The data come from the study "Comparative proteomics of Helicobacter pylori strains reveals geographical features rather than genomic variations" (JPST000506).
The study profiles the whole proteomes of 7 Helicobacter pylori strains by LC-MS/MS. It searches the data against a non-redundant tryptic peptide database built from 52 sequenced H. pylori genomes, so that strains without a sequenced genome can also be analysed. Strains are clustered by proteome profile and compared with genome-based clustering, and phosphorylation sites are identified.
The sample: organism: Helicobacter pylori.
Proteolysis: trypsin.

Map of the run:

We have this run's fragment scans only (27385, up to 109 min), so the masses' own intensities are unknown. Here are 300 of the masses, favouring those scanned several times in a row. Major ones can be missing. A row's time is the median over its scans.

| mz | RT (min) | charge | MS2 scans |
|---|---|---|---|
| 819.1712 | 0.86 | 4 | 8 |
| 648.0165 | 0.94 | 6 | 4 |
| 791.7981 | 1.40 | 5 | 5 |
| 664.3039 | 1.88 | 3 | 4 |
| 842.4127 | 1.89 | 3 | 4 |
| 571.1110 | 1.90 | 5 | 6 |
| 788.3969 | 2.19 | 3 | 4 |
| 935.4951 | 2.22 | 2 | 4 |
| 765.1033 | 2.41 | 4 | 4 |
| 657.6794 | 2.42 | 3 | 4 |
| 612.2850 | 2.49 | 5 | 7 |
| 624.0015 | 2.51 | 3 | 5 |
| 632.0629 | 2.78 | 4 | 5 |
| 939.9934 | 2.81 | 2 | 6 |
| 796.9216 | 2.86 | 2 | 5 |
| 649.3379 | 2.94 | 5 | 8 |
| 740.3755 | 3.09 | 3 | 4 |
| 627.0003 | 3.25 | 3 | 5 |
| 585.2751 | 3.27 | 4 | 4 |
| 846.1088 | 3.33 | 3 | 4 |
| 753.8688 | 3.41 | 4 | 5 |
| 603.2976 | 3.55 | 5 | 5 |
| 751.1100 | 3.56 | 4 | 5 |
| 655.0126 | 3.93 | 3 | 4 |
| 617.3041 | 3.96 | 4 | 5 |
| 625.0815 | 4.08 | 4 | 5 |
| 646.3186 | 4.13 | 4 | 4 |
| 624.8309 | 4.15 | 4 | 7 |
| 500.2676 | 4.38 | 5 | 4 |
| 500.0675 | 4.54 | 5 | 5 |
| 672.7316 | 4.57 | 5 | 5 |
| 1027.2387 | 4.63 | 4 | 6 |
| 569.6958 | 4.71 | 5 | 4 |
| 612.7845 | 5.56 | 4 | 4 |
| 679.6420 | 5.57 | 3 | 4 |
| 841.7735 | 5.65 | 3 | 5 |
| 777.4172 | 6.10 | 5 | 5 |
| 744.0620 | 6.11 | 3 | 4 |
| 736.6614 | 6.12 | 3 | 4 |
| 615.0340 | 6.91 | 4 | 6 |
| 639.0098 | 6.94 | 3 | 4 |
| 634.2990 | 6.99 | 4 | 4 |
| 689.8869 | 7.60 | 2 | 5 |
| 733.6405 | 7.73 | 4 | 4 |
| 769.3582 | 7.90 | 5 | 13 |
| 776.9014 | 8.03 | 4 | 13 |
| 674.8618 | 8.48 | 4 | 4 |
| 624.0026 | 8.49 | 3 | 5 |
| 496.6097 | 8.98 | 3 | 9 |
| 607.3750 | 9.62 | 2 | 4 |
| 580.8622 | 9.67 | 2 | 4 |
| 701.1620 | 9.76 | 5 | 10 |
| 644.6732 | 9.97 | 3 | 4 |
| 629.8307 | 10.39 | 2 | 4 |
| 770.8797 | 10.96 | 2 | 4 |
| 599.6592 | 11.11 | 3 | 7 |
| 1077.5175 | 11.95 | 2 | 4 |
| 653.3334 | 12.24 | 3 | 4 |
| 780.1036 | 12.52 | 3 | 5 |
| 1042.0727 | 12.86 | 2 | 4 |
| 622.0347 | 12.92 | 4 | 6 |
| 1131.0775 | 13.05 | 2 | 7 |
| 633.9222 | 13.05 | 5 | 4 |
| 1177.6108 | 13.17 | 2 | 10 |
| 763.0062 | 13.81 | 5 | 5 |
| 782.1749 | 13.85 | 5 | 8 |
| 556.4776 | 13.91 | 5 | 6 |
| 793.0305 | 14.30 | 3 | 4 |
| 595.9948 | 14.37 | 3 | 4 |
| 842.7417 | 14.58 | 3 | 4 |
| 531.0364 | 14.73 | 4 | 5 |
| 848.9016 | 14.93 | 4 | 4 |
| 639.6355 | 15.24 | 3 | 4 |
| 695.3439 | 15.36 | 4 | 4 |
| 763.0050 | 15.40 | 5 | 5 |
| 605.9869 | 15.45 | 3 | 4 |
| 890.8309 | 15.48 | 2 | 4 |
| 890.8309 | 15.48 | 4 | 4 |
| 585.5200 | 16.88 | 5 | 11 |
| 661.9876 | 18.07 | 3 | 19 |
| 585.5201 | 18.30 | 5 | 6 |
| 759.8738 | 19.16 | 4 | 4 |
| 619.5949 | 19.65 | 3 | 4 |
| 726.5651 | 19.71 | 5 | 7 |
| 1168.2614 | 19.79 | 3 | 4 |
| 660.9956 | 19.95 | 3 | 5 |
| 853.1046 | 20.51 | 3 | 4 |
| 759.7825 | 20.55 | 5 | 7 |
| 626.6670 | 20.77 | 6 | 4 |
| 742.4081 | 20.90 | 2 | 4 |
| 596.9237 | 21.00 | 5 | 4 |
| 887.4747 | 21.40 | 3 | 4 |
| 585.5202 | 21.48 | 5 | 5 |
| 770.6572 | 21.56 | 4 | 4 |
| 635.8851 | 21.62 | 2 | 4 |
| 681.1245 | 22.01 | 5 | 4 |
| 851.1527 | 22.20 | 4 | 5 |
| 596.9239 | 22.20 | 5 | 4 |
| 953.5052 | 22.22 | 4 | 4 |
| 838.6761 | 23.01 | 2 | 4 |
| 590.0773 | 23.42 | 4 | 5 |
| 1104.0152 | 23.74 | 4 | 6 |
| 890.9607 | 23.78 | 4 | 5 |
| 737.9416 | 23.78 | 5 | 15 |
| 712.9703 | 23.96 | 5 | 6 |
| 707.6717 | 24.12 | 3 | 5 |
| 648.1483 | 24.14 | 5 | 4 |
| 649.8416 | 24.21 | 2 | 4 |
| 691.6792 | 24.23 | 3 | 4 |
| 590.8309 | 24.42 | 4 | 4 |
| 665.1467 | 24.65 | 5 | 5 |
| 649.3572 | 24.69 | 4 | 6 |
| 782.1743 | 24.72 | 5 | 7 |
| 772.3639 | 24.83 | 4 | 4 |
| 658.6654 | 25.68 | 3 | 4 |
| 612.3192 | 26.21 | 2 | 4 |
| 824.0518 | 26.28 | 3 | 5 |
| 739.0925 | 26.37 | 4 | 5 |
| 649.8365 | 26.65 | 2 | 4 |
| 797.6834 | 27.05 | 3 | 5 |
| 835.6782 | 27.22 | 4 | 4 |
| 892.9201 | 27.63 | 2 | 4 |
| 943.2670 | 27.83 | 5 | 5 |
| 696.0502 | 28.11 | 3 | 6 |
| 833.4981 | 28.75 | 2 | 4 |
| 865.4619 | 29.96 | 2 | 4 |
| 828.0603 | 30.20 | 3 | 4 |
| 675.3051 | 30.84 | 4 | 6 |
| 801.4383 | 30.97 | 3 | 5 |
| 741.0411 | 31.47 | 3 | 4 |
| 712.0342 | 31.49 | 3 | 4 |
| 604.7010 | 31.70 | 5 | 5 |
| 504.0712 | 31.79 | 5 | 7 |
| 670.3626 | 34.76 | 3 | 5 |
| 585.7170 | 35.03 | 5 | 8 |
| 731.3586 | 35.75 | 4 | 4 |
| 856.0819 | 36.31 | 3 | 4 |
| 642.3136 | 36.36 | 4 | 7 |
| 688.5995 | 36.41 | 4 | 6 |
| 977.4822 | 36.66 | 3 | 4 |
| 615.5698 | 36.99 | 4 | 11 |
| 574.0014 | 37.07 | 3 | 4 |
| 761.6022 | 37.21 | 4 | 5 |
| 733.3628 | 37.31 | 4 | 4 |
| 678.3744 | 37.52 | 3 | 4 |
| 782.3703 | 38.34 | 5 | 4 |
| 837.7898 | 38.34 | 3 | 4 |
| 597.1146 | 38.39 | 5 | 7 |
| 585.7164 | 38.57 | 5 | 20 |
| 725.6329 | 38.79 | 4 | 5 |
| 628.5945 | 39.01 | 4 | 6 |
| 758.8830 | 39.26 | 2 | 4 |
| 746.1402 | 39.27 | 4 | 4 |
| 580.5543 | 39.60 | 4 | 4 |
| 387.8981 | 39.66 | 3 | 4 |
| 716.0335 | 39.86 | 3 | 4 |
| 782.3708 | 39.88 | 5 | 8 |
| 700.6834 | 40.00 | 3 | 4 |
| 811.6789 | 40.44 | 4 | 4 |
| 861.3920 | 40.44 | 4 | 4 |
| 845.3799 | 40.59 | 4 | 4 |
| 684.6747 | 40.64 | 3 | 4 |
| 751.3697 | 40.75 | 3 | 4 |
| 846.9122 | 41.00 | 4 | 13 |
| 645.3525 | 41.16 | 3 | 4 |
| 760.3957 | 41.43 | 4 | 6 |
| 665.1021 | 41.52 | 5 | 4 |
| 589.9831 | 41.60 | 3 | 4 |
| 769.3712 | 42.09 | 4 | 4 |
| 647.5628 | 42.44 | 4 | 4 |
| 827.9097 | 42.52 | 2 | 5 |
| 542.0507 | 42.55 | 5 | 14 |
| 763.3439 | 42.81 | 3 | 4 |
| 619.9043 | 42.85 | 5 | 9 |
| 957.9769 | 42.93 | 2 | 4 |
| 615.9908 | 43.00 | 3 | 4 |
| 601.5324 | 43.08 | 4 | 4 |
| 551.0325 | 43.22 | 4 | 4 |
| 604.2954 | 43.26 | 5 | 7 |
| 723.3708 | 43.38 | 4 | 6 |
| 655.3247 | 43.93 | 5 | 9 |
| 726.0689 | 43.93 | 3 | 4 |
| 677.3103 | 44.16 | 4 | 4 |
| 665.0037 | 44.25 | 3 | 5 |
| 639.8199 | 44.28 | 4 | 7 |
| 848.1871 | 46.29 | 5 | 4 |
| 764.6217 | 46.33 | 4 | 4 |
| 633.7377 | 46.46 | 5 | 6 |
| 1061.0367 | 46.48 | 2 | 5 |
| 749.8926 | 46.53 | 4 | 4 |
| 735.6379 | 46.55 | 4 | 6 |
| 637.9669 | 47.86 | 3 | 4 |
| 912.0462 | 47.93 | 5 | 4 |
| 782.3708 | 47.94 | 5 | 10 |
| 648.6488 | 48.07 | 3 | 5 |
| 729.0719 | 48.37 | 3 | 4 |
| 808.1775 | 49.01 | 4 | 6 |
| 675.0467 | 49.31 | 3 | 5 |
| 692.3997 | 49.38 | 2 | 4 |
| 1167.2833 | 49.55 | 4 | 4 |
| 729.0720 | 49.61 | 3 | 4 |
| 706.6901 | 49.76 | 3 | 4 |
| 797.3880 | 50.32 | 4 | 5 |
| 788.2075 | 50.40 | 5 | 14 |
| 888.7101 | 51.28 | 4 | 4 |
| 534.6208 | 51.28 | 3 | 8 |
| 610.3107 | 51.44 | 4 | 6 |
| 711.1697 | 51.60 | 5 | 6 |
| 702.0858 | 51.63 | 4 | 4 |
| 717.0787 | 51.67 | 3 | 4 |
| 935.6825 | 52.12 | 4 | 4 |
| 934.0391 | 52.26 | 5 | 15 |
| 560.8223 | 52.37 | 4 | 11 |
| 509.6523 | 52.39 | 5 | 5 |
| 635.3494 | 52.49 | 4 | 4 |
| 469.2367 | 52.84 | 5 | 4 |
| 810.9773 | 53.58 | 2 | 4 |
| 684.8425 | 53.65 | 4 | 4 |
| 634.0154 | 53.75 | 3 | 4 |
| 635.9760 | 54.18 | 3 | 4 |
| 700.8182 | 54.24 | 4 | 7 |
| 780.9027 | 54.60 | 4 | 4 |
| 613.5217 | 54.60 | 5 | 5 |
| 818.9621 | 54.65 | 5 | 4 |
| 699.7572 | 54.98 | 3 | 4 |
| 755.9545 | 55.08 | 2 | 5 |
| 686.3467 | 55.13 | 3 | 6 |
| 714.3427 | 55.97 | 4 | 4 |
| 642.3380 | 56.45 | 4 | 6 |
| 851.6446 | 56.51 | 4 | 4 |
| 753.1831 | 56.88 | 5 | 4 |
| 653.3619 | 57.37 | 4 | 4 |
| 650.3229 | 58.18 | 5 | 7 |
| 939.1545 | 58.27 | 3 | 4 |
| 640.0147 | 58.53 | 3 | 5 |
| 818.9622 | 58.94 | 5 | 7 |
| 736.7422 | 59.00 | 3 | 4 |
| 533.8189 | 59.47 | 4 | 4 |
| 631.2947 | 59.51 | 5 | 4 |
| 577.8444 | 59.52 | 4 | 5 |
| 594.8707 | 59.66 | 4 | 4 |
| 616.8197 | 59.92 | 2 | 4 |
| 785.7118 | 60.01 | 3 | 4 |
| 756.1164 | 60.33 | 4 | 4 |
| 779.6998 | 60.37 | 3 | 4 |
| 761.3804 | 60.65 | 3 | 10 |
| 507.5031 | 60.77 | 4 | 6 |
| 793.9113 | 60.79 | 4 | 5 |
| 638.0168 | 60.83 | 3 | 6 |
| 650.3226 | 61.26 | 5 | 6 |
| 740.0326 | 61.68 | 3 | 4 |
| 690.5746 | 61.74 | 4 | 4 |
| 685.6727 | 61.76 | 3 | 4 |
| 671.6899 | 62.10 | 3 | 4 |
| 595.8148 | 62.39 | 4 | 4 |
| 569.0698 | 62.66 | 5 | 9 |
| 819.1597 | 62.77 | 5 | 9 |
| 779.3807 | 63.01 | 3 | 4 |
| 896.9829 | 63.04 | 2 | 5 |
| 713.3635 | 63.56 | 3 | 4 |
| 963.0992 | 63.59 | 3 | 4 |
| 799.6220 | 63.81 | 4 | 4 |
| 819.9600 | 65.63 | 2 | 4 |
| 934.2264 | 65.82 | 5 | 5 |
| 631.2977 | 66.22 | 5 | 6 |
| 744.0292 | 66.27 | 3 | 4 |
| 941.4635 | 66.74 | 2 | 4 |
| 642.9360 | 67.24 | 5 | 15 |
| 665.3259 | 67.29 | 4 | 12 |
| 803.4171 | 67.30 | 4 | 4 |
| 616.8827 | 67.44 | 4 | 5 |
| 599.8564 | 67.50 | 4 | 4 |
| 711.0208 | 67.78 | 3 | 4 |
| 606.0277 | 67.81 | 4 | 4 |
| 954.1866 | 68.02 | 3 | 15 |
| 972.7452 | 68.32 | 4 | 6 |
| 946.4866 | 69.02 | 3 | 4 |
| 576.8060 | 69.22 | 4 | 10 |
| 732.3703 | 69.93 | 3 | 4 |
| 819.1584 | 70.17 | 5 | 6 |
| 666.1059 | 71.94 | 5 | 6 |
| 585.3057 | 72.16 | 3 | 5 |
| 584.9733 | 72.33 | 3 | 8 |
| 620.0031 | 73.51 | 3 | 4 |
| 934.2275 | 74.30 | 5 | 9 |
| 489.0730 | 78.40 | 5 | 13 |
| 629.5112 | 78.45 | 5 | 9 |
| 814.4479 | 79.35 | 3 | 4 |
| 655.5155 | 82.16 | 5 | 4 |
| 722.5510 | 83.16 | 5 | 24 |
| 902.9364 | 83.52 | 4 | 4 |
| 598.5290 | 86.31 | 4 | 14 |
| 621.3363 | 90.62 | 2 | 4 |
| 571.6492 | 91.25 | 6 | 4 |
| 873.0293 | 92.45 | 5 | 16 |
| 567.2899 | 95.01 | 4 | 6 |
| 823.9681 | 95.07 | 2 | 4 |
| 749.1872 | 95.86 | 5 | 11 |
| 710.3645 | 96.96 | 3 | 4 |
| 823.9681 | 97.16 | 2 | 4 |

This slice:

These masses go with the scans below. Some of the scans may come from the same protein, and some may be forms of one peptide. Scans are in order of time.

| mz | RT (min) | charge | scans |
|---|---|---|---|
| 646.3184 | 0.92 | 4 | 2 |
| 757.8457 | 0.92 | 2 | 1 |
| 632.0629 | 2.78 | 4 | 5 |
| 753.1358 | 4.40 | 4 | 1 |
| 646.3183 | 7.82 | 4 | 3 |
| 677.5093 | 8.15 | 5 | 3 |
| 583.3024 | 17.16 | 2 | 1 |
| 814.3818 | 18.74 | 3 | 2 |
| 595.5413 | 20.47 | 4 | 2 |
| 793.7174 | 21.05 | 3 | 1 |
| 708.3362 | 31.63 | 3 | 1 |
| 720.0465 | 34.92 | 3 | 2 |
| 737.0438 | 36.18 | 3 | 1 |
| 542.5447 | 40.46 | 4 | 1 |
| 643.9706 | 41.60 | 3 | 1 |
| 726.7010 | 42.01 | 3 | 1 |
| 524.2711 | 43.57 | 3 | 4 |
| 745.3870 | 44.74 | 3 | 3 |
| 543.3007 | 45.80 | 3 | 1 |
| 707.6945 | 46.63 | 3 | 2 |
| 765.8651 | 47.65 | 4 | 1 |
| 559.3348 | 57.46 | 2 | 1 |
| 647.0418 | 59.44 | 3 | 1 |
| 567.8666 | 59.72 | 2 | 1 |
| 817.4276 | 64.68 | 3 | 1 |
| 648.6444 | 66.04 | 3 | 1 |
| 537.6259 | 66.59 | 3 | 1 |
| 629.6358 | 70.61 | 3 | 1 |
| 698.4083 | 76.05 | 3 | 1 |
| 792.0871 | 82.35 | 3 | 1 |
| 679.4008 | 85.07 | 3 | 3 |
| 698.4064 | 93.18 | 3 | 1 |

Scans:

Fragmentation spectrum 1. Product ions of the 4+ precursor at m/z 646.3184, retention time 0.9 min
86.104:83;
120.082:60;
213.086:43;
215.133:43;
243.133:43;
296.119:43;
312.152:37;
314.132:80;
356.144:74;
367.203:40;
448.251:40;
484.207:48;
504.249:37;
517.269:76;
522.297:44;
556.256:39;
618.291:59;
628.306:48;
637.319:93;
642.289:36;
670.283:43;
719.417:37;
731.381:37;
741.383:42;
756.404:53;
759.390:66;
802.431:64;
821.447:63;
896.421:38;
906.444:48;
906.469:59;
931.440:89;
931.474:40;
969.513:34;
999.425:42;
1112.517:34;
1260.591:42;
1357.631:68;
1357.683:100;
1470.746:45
Possible sequences:
1) ELSPEEQWLLPDTIEAINH[+57.0215]YK (65%)
2) ELSPEEQWLLPDTIEAINHYK[+57.0215] (10%)
Peak identities for the leading candidate:
- y(11), 1357.683
- internal-SPE, 314.132
- internal-PEE, 356.144
- y(6), 802.431
- y(4), 618.291
- y(12), 1470.746
- internal-PEEQW, 670.283
- b(2), 243.133
- internal-SPE-18, 296.119
- b(8), 999.425
- y(10), 1260.591
- y(7), 931.474
- b(5), 556.256
- b(3)-18, 312.152
- y(3), 504.249
- y(5), 731.381
- b(9), 1112.517

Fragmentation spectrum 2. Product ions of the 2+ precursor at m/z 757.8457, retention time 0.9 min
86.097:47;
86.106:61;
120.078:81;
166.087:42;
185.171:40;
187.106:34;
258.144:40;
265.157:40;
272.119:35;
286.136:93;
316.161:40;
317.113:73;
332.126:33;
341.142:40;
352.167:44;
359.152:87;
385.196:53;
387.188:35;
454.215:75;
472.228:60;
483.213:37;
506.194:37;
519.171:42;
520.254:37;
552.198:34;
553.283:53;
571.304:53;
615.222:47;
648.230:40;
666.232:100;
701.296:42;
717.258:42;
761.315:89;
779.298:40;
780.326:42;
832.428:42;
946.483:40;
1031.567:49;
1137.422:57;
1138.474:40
Possible sequences:
1) FSDSNDISVGDLVF (60%)
Peak identities:
- b(6), 666.232
- b(7)-18, 761.315
- immonium F, 120.078
- immonium L/I, 86.097
- y(1), 166.087
- b(6)-18, 648.230
- y(2), 265.157
- y(9)-18, 946.483
- b(3)-18, 332.126

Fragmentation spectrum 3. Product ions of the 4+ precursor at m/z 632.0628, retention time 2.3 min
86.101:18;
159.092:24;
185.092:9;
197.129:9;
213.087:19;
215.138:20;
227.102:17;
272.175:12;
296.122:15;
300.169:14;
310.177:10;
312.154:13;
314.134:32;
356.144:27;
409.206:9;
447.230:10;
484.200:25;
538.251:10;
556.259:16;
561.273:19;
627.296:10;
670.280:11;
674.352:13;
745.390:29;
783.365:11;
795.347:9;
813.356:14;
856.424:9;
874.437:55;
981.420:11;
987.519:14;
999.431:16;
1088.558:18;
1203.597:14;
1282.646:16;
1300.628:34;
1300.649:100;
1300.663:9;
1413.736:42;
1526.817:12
Possible sequences:
1) ELSPEEQWLLPDTIEAINHYK (99%)
Peak identities:
- y(11), 1300.649
- y(7), 874.437
- y(12), 1413.736
- internal-SPE, 314.134
- y(6), 745.390
- internal-PEE, 356.144
- internal-PEEQ, 484.200
- immonium W, 159.092
- a(2), 215.138
- internal-PD, 213.087
- y(4), 561.273
- y(9), 1088.558
- internal-PE, 227.102
- y(11)-18, 1282.646
- b(8), 999.431
- b(5), 556.259
- internal-SPE-18, 296.122
- internal-WL, 300.169
- y(10), 1203.597
- y(8), 987.519
- b(7), 813.356
- y(5), 674.352
- b(3)-18, 312.154
- y(13), 1526.817
- internal-WL-28, 272.175
- internal-PEEQWL, 783.365
- internal-PEEQW, 670.280
- b(8)-18, 981.420
- b(5)-18, 538.251
- y(2), 310.177
- y(3), 447.230
- internal-PDTIEA, 627.296
- y(7)-18, 856.424
- b(4)-18, 409.206
- internal-SP, 185.092
- b(7)-18, 795.347

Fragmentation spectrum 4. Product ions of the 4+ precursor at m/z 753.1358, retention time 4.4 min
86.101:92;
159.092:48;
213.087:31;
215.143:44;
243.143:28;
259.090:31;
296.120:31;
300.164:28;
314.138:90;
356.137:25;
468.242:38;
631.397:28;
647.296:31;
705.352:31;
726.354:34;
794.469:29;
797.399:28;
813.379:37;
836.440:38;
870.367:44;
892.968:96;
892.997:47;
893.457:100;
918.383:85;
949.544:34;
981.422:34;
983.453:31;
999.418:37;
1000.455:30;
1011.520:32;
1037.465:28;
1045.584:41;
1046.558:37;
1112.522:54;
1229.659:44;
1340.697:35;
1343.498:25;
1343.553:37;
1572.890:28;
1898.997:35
Possible sequences:
1) ELSPEEQWLLPDTIEAINHYK[+57.0215]VSIK (20%)
2) ELSPEEQWLLPDTIEAINHYKVSIK[+57.0215] (10%)
3) ELSPEEQWLLPDTIEAINH[+57.0215]YKVSIK (5%)
Peak identities for the leading candidate:
- y(15)(2+), 892.968
- b(9), 1112.522
- immonium W, 159.092
- a(2), 215.143
- y(8), 1045.584
- y(22)(2+), 1340.697
- b(8)-18, 981.422
- y(6), 794.469
- y(13), 1572.890

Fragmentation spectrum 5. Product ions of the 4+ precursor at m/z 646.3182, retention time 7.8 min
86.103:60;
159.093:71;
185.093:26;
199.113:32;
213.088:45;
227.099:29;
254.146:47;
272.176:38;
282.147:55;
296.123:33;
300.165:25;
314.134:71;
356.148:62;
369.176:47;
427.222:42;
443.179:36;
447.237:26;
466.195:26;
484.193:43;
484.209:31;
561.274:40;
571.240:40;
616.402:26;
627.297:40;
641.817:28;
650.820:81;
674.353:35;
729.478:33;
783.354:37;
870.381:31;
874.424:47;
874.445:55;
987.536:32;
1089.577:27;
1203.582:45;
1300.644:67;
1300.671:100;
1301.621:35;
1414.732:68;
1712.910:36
Possible sequences:
1) [+57.0215]-ELSPEEQWLLPDTIEAINHYK (30%)
2) E[+57.0215]LSPEEQWLLPDTIEAINHYK (10%)
Peak identities for the leading candidate:
- y(11)(2+), 650.820
- immonium W, 159.093
- internal-SPE, 314.134
- y(11), 1300.644
- b(2)-18, 282.147
- y(7), 874.445
- b(3)-18, 369.176
- y(10), 1203.582
- y(4), 561.274
- internal-PDTIEA, 627.297
- y(14), 1712.910
- internal-SPEE, 443.179
- y(5), 674.353
- internal-SPE-18, 296.123
- y(8), 987.536
- b(7), 870.381
- p-18(4+), 641.817
- y(3), 447.237

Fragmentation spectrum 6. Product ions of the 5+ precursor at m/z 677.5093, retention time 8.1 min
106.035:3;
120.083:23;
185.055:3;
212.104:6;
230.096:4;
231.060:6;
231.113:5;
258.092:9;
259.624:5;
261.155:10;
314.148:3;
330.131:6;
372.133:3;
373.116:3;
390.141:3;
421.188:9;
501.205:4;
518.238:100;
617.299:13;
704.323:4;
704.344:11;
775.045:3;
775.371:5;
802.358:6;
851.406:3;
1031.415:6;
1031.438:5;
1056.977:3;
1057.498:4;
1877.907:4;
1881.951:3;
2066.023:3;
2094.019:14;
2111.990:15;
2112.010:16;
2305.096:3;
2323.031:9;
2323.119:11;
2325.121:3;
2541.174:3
Possible sequences:
1) RTEIQESYESIDTEDLIANEPM[+15.9949]VVSM[+15.9949]SHK (60%)
Peak identities:
- y(4), 518.238
- b(18), 2094.019
- y(6), 704.344
- y(4)(2+), 259.624
- y(4)-17, 501.205
- internal-M[+15.9949]SH, 372.133

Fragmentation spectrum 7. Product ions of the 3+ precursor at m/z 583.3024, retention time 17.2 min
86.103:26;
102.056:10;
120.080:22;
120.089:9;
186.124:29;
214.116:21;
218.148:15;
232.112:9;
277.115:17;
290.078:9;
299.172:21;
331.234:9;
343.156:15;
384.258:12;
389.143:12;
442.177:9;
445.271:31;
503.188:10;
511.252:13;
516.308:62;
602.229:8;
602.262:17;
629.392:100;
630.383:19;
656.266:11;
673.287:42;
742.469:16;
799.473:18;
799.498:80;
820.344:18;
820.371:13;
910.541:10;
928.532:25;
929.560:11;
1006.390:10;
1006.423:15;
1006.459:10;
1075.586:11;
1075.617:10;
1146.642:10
Possible sequences:
1) NVEC[+57.0215]VAFEGLLANLAK (99%)
Peak identities:
- y(6), 629.392
- y(8), 799.498
- y(5), 516.308
- b(6), 673.287
- y(4), 445.271
- a(2), 186.124
- y(9), 928.532
- immonium F, 120.080
- b(2), 214.116
- b(5), 602.262
- internal-FE, 277.115
- y(7), 742.469
- b(3), 343.156
- y(2), 218.148
- b(9), 1006.423
- b(7), 820.371
- internal-VEC[+57.0215], 389.143
- b(6)-17, 656.266
- y(10), 1075.617
- b(4), 503.188
- y(11), 1146.642
- y(9)-18, 910.541
- internal-EC[+57.0215], 290.078
- y(3), 331.234

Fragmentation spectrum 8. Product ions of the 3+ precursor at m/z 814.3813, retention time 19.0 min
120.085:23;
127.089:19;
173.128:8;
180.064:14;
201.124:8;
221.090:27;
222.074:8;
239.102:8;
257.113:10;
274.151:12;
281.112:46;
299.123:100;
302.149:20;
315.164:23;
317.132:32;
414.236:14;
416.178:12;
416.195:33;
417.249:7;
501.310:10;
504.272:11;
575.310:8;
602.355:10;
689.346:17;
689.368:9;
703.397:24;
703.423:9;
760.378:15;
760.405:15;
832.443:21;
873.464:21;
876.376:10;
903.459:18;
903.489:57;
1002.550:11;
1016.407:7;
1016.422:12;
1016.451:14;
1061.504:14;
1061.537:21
Possible sequences:
1) NFNPFKDNGFAQGMLANASAQAK (90%)
Peak identities:
- y(11), 1061.537
- y(9), 873.464
- y(8), 760.405
- b(9)-18, 1016.451
- y(5), 504.272
- y(7), 689.368
- y(6), 575.310
- y(2)-17, 201.124
- y(4), 417.249

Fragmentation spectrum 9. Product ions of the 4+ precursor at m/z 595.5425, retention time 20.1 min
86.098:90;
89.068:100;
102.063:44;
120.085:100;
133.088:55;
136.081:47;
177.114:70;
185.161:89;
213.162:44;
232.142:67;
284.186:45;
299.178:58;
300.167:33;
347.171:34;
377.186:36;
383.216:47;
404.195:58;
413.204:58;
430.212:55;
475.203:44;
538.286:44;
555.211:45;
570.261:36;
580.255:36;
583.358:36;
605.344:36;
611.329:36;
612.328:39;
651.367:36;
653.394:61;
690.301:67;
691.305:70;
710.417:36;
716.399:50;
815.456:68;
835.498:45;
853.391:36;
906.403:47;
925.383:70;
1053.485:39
Possible sequences:
1) LVAAINAVTSETGVEAYTDQNGR (60%)
Peak identities:
- immonium L/I, 86.098
- a(2), 185.161
- y(2), 232.142
- b(7), 653.394
- y(8)-18, 906.403
- b(9)-18, 835.498
- b(2), 213.162
- y(7), 853.391

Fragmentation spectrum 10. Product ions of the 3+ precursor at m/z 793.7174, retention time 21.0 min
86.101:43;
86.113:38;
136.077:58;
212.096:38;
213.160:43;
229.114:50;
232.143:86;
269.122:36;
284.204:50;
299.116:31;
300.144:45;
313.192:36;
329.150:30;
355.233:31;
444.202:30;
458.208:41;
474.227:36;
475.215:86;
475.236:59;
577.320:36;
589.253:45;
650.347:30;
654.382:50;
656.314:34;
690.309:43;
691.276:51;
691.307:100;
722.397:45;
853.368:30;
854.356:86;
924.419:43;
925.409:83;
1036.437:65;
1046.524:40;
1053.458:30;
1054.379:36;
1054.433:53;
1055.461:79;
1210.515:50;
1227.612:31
Possible sequences:
1) LVAAINAVTSETGVEAYTDQNGR (90%)
Peak identities:
- y(2), 232.143
- y(9)-17, 1036.437
- immonium Y, 136.077
- y(4)-17(2+), 229.114
- y(8), 924.419
- b(2), 213.160
- y(6), 690.309
- b(4), 355.233
- y(7), 853.368
- y(9), 1053.458

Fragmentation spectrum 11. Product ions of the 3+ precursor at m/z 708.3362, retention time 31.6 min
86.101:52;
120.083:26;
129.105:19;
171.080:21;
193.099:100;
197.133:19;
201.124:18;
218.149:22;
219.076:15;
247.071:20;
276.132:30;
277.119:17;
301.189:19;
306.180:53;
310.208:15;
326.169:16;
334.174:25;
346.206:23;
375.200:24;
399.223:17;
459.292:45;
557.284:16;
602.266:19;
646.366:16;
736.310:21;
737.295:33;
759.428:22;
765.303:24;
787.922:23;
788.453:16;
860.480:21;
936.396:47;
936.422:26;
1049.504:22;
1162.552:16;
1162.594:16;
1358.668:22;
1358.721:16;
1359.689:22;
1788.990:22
Possible sequences: not identified

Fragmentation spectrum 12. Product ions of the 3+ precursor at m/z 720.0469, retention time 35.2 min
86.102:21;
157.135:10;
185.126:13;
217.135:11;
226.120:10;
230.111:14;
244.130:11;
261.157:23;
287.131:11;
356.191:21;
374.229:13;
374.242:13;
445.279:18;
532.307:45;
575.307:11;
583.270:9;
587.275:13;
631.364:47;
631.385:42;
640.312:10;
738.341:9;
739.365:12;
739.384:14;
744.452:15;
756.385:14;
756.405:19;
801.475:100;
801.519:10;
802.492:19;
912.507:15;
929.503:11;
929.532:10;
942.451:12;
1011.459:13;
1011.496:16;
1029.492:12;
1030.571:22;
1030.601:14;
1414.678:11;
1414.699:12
Possible sequences:
1) AIGNPFGVGESVTQGIVSALNK (99%)
Peak identities:
- y(8), 801.475
- y(5), 532.307
- y(6), 631.385
- y(2), 261.157
- b(4), 356.191
- b(8), 756.405
- y(4), 445.279
- b(11)-18, 1011.496
- y(7), 744.452
- y(9)-17, 912.507
- b(8)-17, 739.384
- y(10), 1030.601
- internal-TQ, 230.111
- b(2), 185.126
- y(3), 374.242
- b(11), 1029.492
- b(10), 942.451
- b(15), 1414.699
- y(2)-17, 244.130
- internal-TQG, 287.131
- y(9), 929.532
- b(7)-17, 640.312
- a(2), 157.135

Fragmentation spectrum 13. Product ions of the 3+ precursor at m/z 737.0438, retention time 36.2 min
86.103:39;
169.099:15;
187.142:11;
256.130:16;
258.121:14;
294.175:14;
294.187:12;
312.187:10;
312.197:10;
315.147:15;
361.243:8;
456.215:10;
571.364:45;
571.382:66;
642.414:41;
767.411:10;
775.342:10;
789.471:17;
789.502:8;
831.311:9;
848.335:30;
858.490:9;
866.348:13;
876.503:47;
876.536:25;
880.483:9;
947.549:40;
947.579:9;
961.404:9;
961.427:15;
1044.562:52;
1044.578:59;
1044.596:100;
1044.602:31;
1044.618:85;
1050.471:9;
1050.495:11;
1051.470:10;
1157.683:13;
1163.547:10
Possible sequences:
1) WAGMMSTTLALPASFAPLTLK via the M+2 peak (90%)
Peak identities:
- y(5), 571.382
- y(8), 876.503
- y(6), 642.414
- y(9), 947.549
- y(10), 1044.602
- b(8)-18, 848.335
- y(7), 789.471
- b(9)-18, 961.427
- b(3), 315.147
- b(2), 258.121
- b(8), 866.348
- y(11), 1157.683
- b(11), 1163.547
- b(10) M+1, 1051.470
- b(10), 1050.471
- y(8)-18, 858.490
- y(3), 361.243

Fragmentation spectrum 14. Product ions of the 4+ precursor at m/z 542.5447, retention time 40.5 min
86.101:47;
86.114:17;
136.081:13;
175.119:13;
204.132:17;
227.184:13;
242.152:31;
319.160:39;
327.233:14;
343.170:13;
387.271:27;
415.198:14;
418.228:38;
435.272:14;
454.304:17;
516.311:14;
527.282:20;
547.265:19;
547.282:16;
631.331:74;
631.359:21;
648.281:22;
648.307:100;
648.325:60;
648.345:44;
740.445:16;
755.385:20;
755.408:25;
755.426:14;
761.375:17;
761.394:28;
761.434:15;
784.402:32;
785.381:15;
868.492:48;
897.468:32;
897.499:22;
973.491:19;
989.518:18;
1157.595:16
Possible sequences:
1) AHILEGYLIALDNIDEIVR (99%)
Peak identities:
- y(5), 631.331
- b(8), 897.468
- b(7), 784.402
- y(3), 387.271
- y(8), 973.491
- y(10), 1157.595
- y(4), 516.311
- b(4), 435.272
- y(1), 175.119

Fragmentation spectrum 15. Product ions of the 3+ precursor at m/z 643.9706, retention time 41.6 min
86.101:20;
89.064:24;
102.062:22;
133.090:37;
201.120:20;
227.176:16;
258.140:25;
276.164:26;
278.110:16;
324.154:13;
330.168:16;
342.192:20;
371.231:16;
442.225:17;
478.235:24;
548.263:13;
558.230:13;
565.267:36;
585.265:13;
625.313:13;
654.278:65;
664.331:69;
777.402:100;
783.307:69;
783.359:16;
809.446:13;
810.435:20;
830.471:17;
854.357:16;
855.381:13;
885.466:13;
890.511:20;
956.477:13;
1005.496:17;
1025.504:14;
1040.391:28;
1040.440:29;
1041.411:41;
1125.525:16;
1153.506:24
Possible sequences:
1) [+43.0058]-HMGWVEAADLIVSAMEK (75%)
Peak identities:
- y(7), 777.402
- y(6), 664.331
- b(5), 654.278
- y(5), 565.267
- b(9), 1040.440
- y(2)-18, 258.140
- y(4), 478.235
- b(10), 1153.506
- y(8), 890.511
- internal-LI, 227.176
- b(4)(2+), 278.110
- internal-IVSA, 371.231
- b(7), 854.357
- y(6)-17(2+), 324.154

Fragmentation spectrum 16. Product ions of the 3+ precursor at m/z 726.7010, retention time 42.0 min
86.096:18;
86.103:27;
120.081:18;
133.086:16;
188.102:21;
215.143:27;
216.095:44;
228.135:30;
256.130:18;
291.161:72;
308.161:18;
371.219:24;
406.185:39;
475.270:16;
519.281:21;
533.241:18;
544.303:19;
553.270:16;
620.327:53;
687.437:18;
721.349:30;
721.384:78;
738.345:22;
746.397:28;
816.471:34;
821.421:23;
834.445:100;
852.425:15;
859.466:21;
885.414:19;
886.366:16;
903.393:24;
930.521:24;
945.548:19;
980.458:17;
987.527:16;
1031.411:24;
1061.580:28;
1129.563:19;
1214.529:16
Possible sequences:
1) NTTQSLEEITNIITTIDSK[+57.0215] (30%)
2) NTTQSLEEITNIITTID[+57.0215]SK (5%)
Peak identities for the leading candidate:
- y(7), 834.445
- y(6), 721.384
- y(2), 291.161
- y(5), 620.327
- b(2), 216.095
- y(3), 406.185
- y(9), 1061.580
- y(8)-17, 930.521
- b(8), 903.393
- a(2), 188.102
- y(4), 519.281
- immonium L/I, 86.096
- b(8)-17, 886.366
- b(11)-17, 1214.529

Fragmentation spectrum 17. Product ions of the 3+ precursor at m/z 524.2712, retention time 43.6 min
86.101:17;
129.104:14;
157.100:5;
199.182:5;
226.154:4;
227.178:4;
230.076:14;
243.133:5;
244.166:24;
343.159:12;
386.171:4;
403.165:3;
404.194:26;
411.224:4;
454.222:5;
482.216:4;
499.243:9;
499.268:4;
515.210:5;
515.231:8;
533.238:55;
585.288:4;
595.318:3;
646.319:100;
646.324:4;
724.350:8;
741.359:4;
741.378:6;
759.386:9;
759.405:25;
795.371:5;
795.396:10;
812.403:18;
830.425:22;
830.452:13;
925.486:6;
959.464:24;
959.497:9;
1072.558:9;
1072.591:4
Possible sequences:
1) GVDNLLEALLEC[+57.0215]PK (99%)
Peak identities:
- y(4), 533.238
- y(3), 404.194
- y(6), 759.405
- y(2), 244.166
- b(8), 812.403
- internal-DN, 230.076
- a(2), 129.104
- y(7), 830.452
- internal-DNL, 343.159
- b(8)-17, 795.396
- y(8), 959.497
- y(9), 1072.558
- b(5), 499.243
- b(7)-17, 724.350
- y(4)-18, 515.231
- b(9), 925.486
- b(7), 741.378
- internal-LE, 243.133
- b(2), 157.100
- internal-LL-28, 199.182
- y(5), 646.324
- y(2)-18, 226.154
- b(5)-17, 482.216
- internal-LL, 227.178
- b(4), 386.171
- internal-LEC[+57.0215], 403.165
- b(6)-17, 595.318

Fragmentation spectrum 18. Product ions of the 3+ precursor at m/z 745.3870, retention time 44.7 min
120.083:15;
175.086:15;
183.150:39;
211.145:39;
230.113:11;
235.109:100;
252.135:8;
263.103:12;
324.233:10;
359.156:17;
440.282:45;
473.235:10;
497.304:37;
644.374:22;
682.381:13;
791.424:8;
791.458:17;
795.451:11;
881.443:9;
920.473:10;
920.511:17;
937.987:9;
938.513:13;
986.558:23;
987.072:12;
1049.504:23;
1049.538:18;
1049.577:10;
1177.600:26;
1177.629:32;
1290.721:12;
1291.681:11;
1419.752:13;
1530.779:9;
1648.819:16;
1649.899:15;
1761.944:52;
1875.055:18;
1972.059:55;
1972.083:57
Possible sequences:
1) AAILSEETEIQEKDLFLER (75%)
Peak identities:
- y(9), 1177.629
- y(7), 920.511
- immonium F, 120.083
- y(11), 1419.752
- y(10), 1290.721
- y(8), 1049.577
- y(14)-17(2+), 881.443

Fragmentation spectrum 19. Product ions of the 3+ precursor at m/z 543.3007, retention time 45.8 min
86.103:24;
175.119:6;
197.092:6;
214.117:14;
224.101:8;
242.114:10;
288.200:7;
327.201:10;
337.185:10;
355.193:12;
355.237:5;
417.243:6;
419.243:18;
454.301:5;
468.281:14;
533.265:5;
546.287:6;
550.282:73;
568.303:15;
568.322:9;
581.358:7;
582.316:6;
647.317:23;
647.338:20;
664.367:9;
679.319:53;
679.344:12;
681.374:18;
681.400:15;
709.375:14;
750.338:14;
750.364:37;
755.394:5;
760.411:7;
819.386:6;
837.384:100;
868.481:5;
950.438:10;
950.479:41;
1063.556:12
Possible sequences:
1) AGILVWDLITEVNGK (90%)
Peak identities:
- y(6), 647.338
- y(7), 760.411
- y(5), 546.287
- y(4), 417.243
- b(5), 454.301
- b(7), 755.394
- b(4), 355.237
- b(8), 868.481
Probably co-isolated: VNPGSIILSAEMMLR, 3+, precursor 544.29. Ions: y(1) 175.119, b(2) 214.117, y(2) 288.200, y(3) 419.243, y(4) 550.282, b(6) 568.303, y(5) 679.319, y(6) 750.364, y(8) 950.479, y(9) 1063.556

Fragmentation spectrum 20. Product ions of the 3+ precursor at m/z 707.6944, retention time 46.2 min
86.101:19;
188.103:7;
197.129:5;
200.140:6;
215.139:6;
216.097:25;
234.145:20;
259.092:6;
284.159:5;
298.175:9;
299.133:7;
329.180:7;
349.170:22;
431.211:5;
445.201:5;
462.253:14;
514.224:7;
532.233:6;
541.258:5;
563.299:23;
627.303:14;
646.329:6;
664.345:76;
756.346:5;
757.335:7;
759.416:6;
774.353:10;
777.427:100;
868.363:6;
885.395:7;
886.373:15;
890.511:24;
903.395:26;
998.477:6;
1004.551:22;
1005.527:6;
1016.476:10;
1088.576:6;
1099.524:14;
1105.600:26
Possible sequences:
1) NTTQSLEEITNIITTIDSK (99%)
Peak identities:
- y(7), 777.427
- y(6), 664.345
- b(8), 903.395
- y(10), 1105.600
- b(2), 216.097
- y(8), 890.511
- y(5), 563.299
- y(3), 349.170
- y(9), 1004.551
- y(2), 234.145
- b(8)-17, 886.373
- b(10)-18, 1099.524
- b(6)-18, 627.303
- y(4), 462.253
- b(7), 774.353
- b(9), 1016.476
- b(3)-18, 299.133
- b(8)-18, 885.395
- a(2), 188.103
- internal-QSL, 329.180
- b(7)-17, 757.335
- b(5)-18, 514.224
- b(5), 532.233
- b(9)-18, 998.477
- y(6)-18, 646.329
- y(7)-18, 759.416
- y(10)-17, 1088.576
- internal-IT, 215.139
- internal-EE, 259.092
- b(4), 445.201
- b(7)-18, 756.346
- internal-TTID, 431.211
- internal-IT-18, 197.129

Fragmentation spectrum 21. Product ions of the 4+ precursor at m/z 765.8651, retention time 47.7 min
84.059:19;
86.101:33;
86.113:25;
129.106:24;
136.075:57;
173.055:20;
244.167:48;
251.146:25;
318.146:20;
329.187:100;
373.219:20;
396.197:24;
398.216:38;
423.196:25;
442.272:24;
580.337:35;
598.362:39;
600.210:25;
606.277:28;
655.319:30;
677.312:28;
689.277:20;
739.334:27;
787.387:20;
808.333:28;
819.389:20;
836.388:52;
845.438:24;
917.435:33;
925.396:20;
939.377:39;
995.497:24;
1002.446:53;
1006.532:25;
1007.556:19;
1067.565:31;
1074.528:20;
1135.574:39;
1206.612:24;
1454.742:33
Possible sequences:
1) [+43.0058]-TIALVGLGDQDTYSETFAEGIFHIYEK (40%)
Peak identities:
- b(3), 329.187
- immonium Y, 136.075
- b(6), 598.362
- y(9), 1135.574
- b(6)-18, 580.337
- y(12), 1454.742
- y(15)(2+), 917.435
- y(8), 1006.532
- b(4), 442.272
- y(10), 1206.612
- y(6)-17, 819.389

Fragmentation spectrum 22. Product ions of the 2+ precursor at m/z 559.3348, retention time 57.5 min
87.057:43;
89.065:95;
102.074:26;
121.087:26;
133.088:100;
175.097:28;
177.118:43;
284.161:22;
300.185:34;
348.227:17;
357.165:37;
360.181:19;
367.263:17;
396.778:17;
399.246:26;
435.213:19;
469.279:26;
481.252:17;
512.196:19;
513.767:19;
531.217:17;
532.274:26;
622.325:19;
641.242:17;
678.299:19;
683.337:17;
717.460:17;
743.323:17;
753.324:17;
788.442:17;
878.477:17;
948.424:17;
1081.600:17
Possible sequences: unassigned

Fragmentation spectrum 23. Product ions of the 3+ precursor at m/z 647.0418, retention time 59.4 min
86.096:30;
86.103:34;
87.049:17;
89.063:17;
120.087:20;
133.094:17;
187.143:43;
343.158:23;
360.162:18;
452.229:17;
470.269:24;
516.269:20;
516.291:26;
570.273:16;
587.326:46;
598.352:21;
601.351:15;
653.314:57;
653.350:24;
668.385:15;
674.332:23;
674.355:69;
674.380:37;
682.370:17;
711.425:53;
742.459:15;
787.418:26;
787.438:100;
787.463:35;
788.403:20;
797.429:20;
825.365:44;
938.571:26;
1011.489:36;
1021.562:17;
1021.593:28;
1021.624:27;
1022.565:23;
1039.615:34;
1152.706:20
Possible sequences:
1) KLNEIILNTILSALNNR (90%)
Peak identities:
- y(7), 787.438
- y(6), 674.355
- y(5), 587.326
- b(9), 1039.615
- immonium L/I, 86.096
- b(9)-18, 1021.593
- y(4), 516.291
- b(8), 938.571
- b(5), 598.352
- b(10), 1152.706
- b(12)-17(2+), 668.385

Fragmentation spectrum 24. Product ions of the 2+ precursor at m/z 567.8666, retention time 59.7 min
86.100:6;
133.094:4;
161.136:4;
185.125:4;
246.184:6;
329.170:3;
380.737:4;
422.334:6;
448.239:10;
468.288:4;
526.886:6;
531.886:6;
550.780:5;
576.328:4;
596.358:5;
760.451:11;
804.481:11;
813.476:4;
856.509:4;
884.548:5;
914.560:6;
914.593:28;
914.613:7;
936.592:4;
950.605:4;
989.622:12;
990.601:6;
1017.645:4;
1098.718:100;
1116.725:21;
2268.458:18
Possible sequences: unknown

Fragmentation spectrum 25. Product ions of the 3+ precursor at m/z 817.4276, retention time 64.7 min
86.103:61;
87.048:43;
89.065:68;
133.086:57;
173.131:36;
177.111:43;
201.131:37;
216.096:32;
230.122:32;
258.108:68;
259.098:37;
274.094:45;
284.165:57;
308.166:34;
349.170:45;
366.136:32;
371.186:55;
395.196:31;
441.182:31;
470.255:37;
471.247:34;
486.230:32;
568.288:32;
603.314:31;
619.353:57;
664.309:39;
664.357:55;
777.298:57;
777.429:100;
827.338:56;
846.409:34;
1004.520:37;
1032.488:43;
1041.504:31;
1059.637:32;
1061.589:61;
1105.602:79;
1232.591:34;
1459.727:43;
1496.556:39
Possible sequences:
1) SLKN[+0.9840]TTQSLEEITNIITTIDSK (40%)
2) SLKNTTQ[+0.9840]SLEEITNIITTIDSK (15%)
Peak identities for the leading candidate:
- y(7), 777.429
- y(10), 1105.602
- y(3), 349.170
- b(11), 1232.591

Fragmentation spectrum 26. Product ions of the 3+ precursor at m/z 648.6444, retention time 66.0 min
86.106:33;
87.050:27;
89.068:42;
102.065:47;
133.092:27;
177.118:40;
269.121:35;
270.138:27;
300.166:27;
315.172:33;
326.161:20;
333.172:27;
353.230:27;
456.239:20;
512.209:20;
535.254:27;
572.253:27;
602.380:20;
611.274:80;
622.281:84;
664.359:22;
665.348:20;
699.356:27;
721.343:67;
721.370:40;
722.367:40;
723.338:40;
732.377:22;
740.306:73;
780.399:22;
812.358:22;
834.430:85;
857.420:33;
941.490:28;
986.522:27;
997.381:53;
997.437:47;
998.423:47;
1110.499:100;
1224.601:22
Possible sequences:
1) HMGWVEAADLIVSAME[+57.0215]K (55%)
2) HMGWVEAADLIVSAMEK[+57.0215] (15%)
3) HMGWVEAADLIVSAM[+57.0215]EK (5%)
Peak identities for the leading candidate:
- b(10), 1110.499
- y(7), 834.430
- y(5), 622.281
- b(5), 611.274
- b(6), 740.306
- y(6), 721.343
- b(9), 997.437
- y(2)-18, 315.172
- y(4), 535.254
- y(2), 333.172
- b(4), 512.209

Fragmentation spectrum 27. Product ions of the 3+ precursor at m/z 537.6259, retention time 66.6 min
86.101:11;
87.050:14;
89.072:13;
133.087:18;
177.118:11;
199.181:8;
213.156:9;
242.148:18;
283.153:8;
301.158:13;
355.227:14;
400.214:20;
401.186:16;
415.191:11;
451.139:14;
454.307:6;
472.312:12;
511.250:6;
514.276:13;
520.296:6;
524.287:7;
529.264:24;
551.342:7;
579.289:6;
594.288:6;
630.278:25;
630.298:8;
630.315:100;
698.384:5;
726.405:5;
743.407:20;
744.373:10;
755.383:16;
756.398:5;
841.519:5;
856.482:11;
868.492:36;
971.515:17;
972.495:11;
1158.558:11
Against scan 19, the neutral mass is about 17.02 Da lighter. Recurring here: scan 19's b(5) and b(8). Moved by the same mass: scan 19's y(4) to 400.214, y(5) to 529.264, y(6) to 630.315.
Possible sequences:
1) AGILVWDLITEVN[-17.0265]GK (75%)
Peak identities:
- y(6), 630.315
- b(8), 868.492
- y(5), 529.264
- y(7), 743.407
- y(4), 400.214
- b(3), 242.148
- y(9), 971.515
- internal-VWD, 401.186
- y(8), 856.482
- b(5), 454.307
- y(5)-18, 511.250
- y(10)(2+), 579.289

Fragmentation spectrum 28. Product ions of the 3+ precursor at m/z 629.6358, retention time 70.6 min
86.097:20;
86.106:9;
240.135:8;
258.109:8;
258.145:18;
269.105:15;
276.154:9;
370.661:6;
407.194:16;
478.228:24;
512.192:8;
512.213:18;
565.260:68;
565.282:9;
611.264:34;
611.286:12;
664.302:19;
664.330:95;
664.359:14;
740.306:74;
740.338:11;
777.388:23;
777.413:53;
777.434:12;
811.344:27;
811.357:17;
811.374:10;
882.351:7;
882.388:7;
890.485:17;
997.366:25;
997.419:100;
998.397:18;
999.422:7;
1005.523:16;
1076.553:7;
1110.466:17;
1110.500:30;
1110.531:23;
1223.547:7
Possible sequences:
1) HMGWVEAADLIVSAMEK (99%)
Peak identities:
- b(9), 997.419
- y(6), 664.330
- b(6), 740.306
- y(5), 565.260
- y(7), 777.413
- b(5), 611.264
- b(10), 1110.500
- y(4), 478.228
- immonium L/I, 86.097
- y(2)-18, 258.145
- b(4), 512.213
- y(8), 890.485
- b(7), 811.357
- y(9), 1005.523
- y(3), 407.194
- b(2), 269.105
- y(2), 276.154
- internal-AAD, 258.109
- y(10), 1076.553
- b(8), 882.388
- b(6)(2+), 370.661

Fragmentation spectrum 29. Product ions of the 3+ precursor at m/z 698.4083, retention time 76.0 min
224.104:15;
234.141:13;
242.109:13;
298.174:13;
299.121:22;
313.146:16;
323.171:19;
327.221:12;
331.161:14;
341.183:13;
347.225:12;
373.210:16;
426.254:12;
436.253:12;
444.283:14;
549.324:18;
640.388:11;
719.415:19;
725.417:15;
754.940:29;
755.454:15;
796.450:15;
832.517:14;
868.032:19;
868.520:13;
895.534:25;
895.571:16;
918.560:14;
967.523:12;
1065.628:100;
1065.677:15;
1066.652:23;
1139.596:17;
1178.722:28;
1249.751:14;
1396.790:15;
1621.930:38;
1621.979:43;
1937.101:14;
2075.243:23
Possible sequences:
1) VGTTLLSATAIGIVAH[+57.0215]ALLSK (70%)
Peak identities:
- y(10), 1065.628
- y(16), 1621.979
- y(15)(2+), 754.940
- y(11), 1178.722
- y(8), 895.534
- y(17)(2+), 868.032
- y(6), 725.417
- y(18)(2+), 918.560
- y(12), 1249.751
- internal-SATA, 331.161
- b(4)-18, 341.183
- y(2), 234.141
- y(3), 347.225

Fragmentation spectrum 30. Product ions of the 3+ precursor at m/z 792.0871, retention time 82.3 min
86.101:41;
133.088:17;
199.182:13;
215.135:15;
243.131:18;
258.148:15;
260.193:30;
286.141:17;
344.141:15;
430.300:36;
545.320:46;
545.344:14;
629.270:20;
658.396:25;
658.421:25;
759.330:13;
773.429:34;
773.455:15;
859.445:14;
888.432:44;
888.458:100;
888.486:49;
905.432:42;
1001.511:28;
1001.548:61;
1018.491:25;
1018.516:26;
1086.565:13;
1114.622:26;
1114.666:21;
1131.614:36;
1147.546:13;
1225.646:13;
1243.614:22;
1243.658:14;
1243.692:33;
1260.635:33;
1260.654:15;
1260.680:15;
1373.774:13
Possible sequences:
1) IKEEYQNLLELIDDLN[+0.9840]GILK (50%)
2) IKEEYQNLLEIIDDLN[+0.9840]GILK (50%)
Peak identities for the leading candidate:
- y(8), 888.458
- y(9), 1001.548
- y(5), 545.320
- b(7), 905.432
- b(9), 1131.614
- y(4), 430.300
- y(7), 773.429
- y(11), 1243.692
- y(2), 260.193
- b(17)(2+), 1001.511
- b(8), 1018.516
- y(10), 1114.622
- y(6), 658.421
- b(10)-17, 1243.614
- internal-LE, 243.131
- internal-IDD, 344.141
- b(10), 1260.654
- y(11)-18, 1225.646

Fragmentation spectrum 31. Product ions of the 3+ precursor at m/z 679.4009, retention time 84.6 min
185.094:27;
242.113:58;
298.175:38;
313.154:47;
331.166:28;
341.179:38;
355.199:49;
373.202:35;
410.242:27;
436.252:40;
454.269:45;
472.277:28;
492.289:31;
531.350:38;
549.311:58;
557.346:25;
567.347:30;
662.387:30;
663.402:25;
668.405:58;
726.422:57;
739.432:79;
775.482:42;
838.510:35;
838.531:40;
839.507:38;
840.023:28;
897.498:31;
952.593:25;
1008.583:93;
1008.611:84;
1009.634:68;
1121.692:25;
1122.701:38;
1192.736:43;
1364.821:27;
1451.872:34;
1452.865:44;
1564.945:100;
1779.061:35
Possible sequences:
1) VGTTLLSATAIGIVAHALLSK (99%)
Peak identities:
- y(16), 1564.945
- y(10), 1008.611
- y(7), 739.432
- y(6), 668.405
- y(15)(2+), 726.422
- b(5)-18, 454.269
- y(15) M+1, 1452.865
- y(12), 1192.736
- b(4)-18, 341.179
- y(5), 531.350
- y(17)(2+), 839.507
- y(18), 1779.061
- y(8), 838.510
- y(15), 1451.872
- b(10)-18, 897.498
- b(6)-18, 567.347
- b(5), 472.277
- y(14), 1364.821
- y(11), 1121.692

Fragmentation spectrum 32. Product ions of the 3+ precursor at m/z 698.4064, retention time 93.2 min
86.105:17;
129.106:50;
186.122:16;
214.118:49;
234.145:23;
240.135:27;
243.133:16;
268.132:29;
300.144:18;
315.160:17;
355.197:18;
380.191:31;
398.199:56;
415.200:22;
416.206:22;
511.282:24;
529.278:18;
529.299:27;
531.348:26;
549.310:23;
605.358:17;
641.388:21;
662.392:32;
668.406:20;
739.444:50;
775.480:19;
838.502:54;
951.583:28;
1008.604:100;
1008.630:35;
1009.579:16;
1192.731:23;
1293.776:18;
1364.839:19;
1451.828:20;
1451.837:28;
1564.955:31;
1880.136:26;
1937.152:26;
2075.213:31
Relative to scan 31, the neutral mass is about 57.02 Da heavier. Shared peaks include scan 31's y(5), y(6), y(7), y(8), y(10), y(12), y(14) and y(16). Shifted by that mass: that scan's b(5) to 529.299.
Possible sequences:
1) [+57.0215]-VGTTLLSATAIGIVAHALLSK (85%)
Peak identities:
- b(4)-18, 398.199
- y(8), 838.502
- y(7), 739.444
- b(2), 214.118
- y(10), 1008.630
- y(16), 1564.955
- y(15), 1451.837
- y(9), 951.583
- b(5), 529.299
- y(19), 1880.136
- y(5), 531.348
- y(20), 1937.152
- b(5)-18, 511.282
- y(2), 234.145
- y(12), 1192.731
- y(6), 668.406
- y(14), 1364.839
- y(13), 1293.776
- a(2), 186.122

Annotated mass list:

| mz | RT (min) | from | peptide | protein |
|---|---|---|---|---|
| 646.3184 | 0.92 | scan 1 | ELSPEEQWLLPDTIEAINH[+57.0215]YK (uncertain) | icd, if the peptide is right |
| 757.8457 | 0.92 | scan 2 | FSDSNDISVGDLVF (uncertain) | a variant or close relative of DegQ family serine endoprotease (A0A293VDS8), if the peptide is right |
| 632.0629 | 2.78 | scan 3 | ELSPEEQWLLPDTIEAINHYK | icd |
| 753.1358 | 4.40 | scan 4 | ELSPEEQWLLPDTIEAINHYK[+57.0215]VSIK (only a guess) | icd, if the peptide is right |
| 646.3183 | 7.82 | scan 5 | [+57.0215]-ELSPEEQWLLPDTIEAINHYK (only a guess) | icd, if the peptide is right |
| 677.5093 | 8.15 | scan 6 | RTEIQESYESIDTEDLIANEPM[+15.9949]VVSM[+15.9949]SHK (uncertain) | a variant or close relative of gyrA, if the peptide is right |
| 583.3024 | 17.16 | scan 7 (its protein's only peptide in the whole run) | NVEC[+57.0215]VAFEGLLANLAK | coaD (rests on one peptide) |
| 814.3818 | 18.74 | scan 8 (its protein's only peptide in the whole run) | NFNPFKDNGFAQGMLANASAQAK | babA (rests on one peptide) |
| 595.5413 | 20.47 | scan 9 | LVAAINAVTSETGVEAYTDQNGR (uncertain) | a variant or close relative of flaA, if the peptide is right |
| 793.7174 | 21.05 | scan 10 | LVAAINAVTSETGVEAYTDQNGR | a variant or close relative of flaA |
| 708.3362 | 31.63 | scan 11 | unknown | - |
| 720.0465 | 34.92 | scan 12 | AIGNPFGVGESVTQGIVSALNK | DegQ family serine endoprotease (A0A293VDS8) |
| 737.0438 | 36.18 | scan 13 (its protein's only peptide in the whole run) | WAGMMSTTLALPASFAPLTLK via the M+2 peak | a variant or close relative of Ni/Fe hydrogenase (A0A1Q9J9Y9) (rests on one peptide) |
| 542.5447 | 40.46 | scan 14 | AHILEGYLIALDNIDEIVR | gyrA |
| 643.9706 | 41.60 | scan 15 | [+43.0058]-HMGWVEAADLIVSAMEK (uncertain) | icd, if the peptide is right |
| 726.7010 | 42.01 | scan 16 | NTTQSLEEITNIITTIDSK[+57.0215] (only a guess) | Methyl-accepting chemotaxis protein (TlpA) (A0A6F8EBP9), if the peptide is right |
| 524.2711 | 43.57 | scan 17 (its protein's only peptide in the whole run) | GVDNLLEALLEC[+57.0215]PK | dapB (rests on one peptide) |
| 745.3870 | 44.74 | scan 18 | AAILSEETEIQEKDLFLER (uncertain) | a variant or close relative of Sigma-54-dependent Fis family transcriptional regulator (A0AAE7AQQ3), if the peptide is right |
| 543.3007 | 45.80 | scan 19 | AGILVWDLITEVNGK | DegQ family serine endoprotease (A0A293VDS8) |
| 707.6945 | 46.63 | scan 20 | NTTQSLEEITNIITTIDSK | Methyl-accepting chemotaxis protein (TlpA) (A0A6F8EBP9) |
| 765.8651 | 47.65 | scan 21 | [+43.0058]-TIALVGLGDQDTYSETFAEGIFHIYEK (only a guess) | a variant or close relative of fldA, if the peptide is right |
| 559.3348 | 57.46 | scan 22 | unknown | - |
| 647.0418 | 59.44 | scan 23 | KLNEIILNTILSALNNR | Ferrochelatase (A0A4Y4XAY9) |
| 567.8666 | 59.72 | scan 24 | unknown | - |
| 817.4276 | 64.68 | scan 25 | SLKN[+0.9840]TTQSLEEITNIITTIDSK (only a guess) | Methyl-accepting chemotaxis protein (TlpA) (A0A6F8EBP9), if the peptide is right |
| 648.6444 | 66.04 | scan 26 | HMGWVEAADLIVSAME[+57.0215]K (uncertain) | icd, if the peptide is right |
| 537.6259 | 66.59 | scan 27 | AGILVWDLITEVN[-17.0265]GK (uncertain) | DegQ family serine endoprotease (A0A293VDS8), if the peptide is right |
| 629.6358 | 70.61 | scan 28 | HMGWVEAADLIVSAMEK | icd |
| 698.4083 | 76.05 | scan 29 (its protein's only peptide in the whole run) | VGTTLLSATAIGIVAH[+57.0215]ALLSK (uncertain) | Ni/Fe hydrogenase (A0A1Q9J9Y9), if the peptide is right (rests on one peptide) |
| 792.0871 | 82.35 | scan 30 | IKEEYQNLLELIDDLN[+0.9840]GILK (I or L uncertain) | a variant or close relative of gyrA |
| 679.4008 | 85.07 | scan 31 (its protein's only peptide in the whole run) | VGTTLLSATAIGIVAHALLSK | Ni/Fe hydrogenase (A0A1Q9J9Y9) (rests on one peptide) |
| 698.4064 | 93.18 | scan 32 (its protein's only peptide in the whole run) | [+57.0215]-VGTTLLSATAIGIVAHALLSK | Ni/Fe hydrogenase (A0A1Q9J9Y9) (rests on one peptide) |

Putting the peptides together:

- Scans 3 and 28: 2 peptides of Isocitrate dehydrogenase [NADP] (icd, P56063). These scans cover residues 86-106 and 375-391 of its 425 residues. Scans 1, 4, 5, 15 and 26 may belong here too.
- Scans 12 and 19: 2 peptides of DegQ family serine endoprotease (HK440_03025, A0A293VDS8). These scans cover residues 178-199 and 312-326 of its 476 residues. Scans 2 and 27 may belong here too.
- Scans 13, 31 and 32: 2 peptides of Ni/Fe hydrogenase (BIZ48_03020, A0A1Q9J9Y9) or of its close relatives. Scan 29 may belong here too.
- Scans 14 and 30: 2 peptides of DNA gyrase subunit A (gyrA, A0AAE7PJA6) or of its close relatives. Scan 6 may belong here too.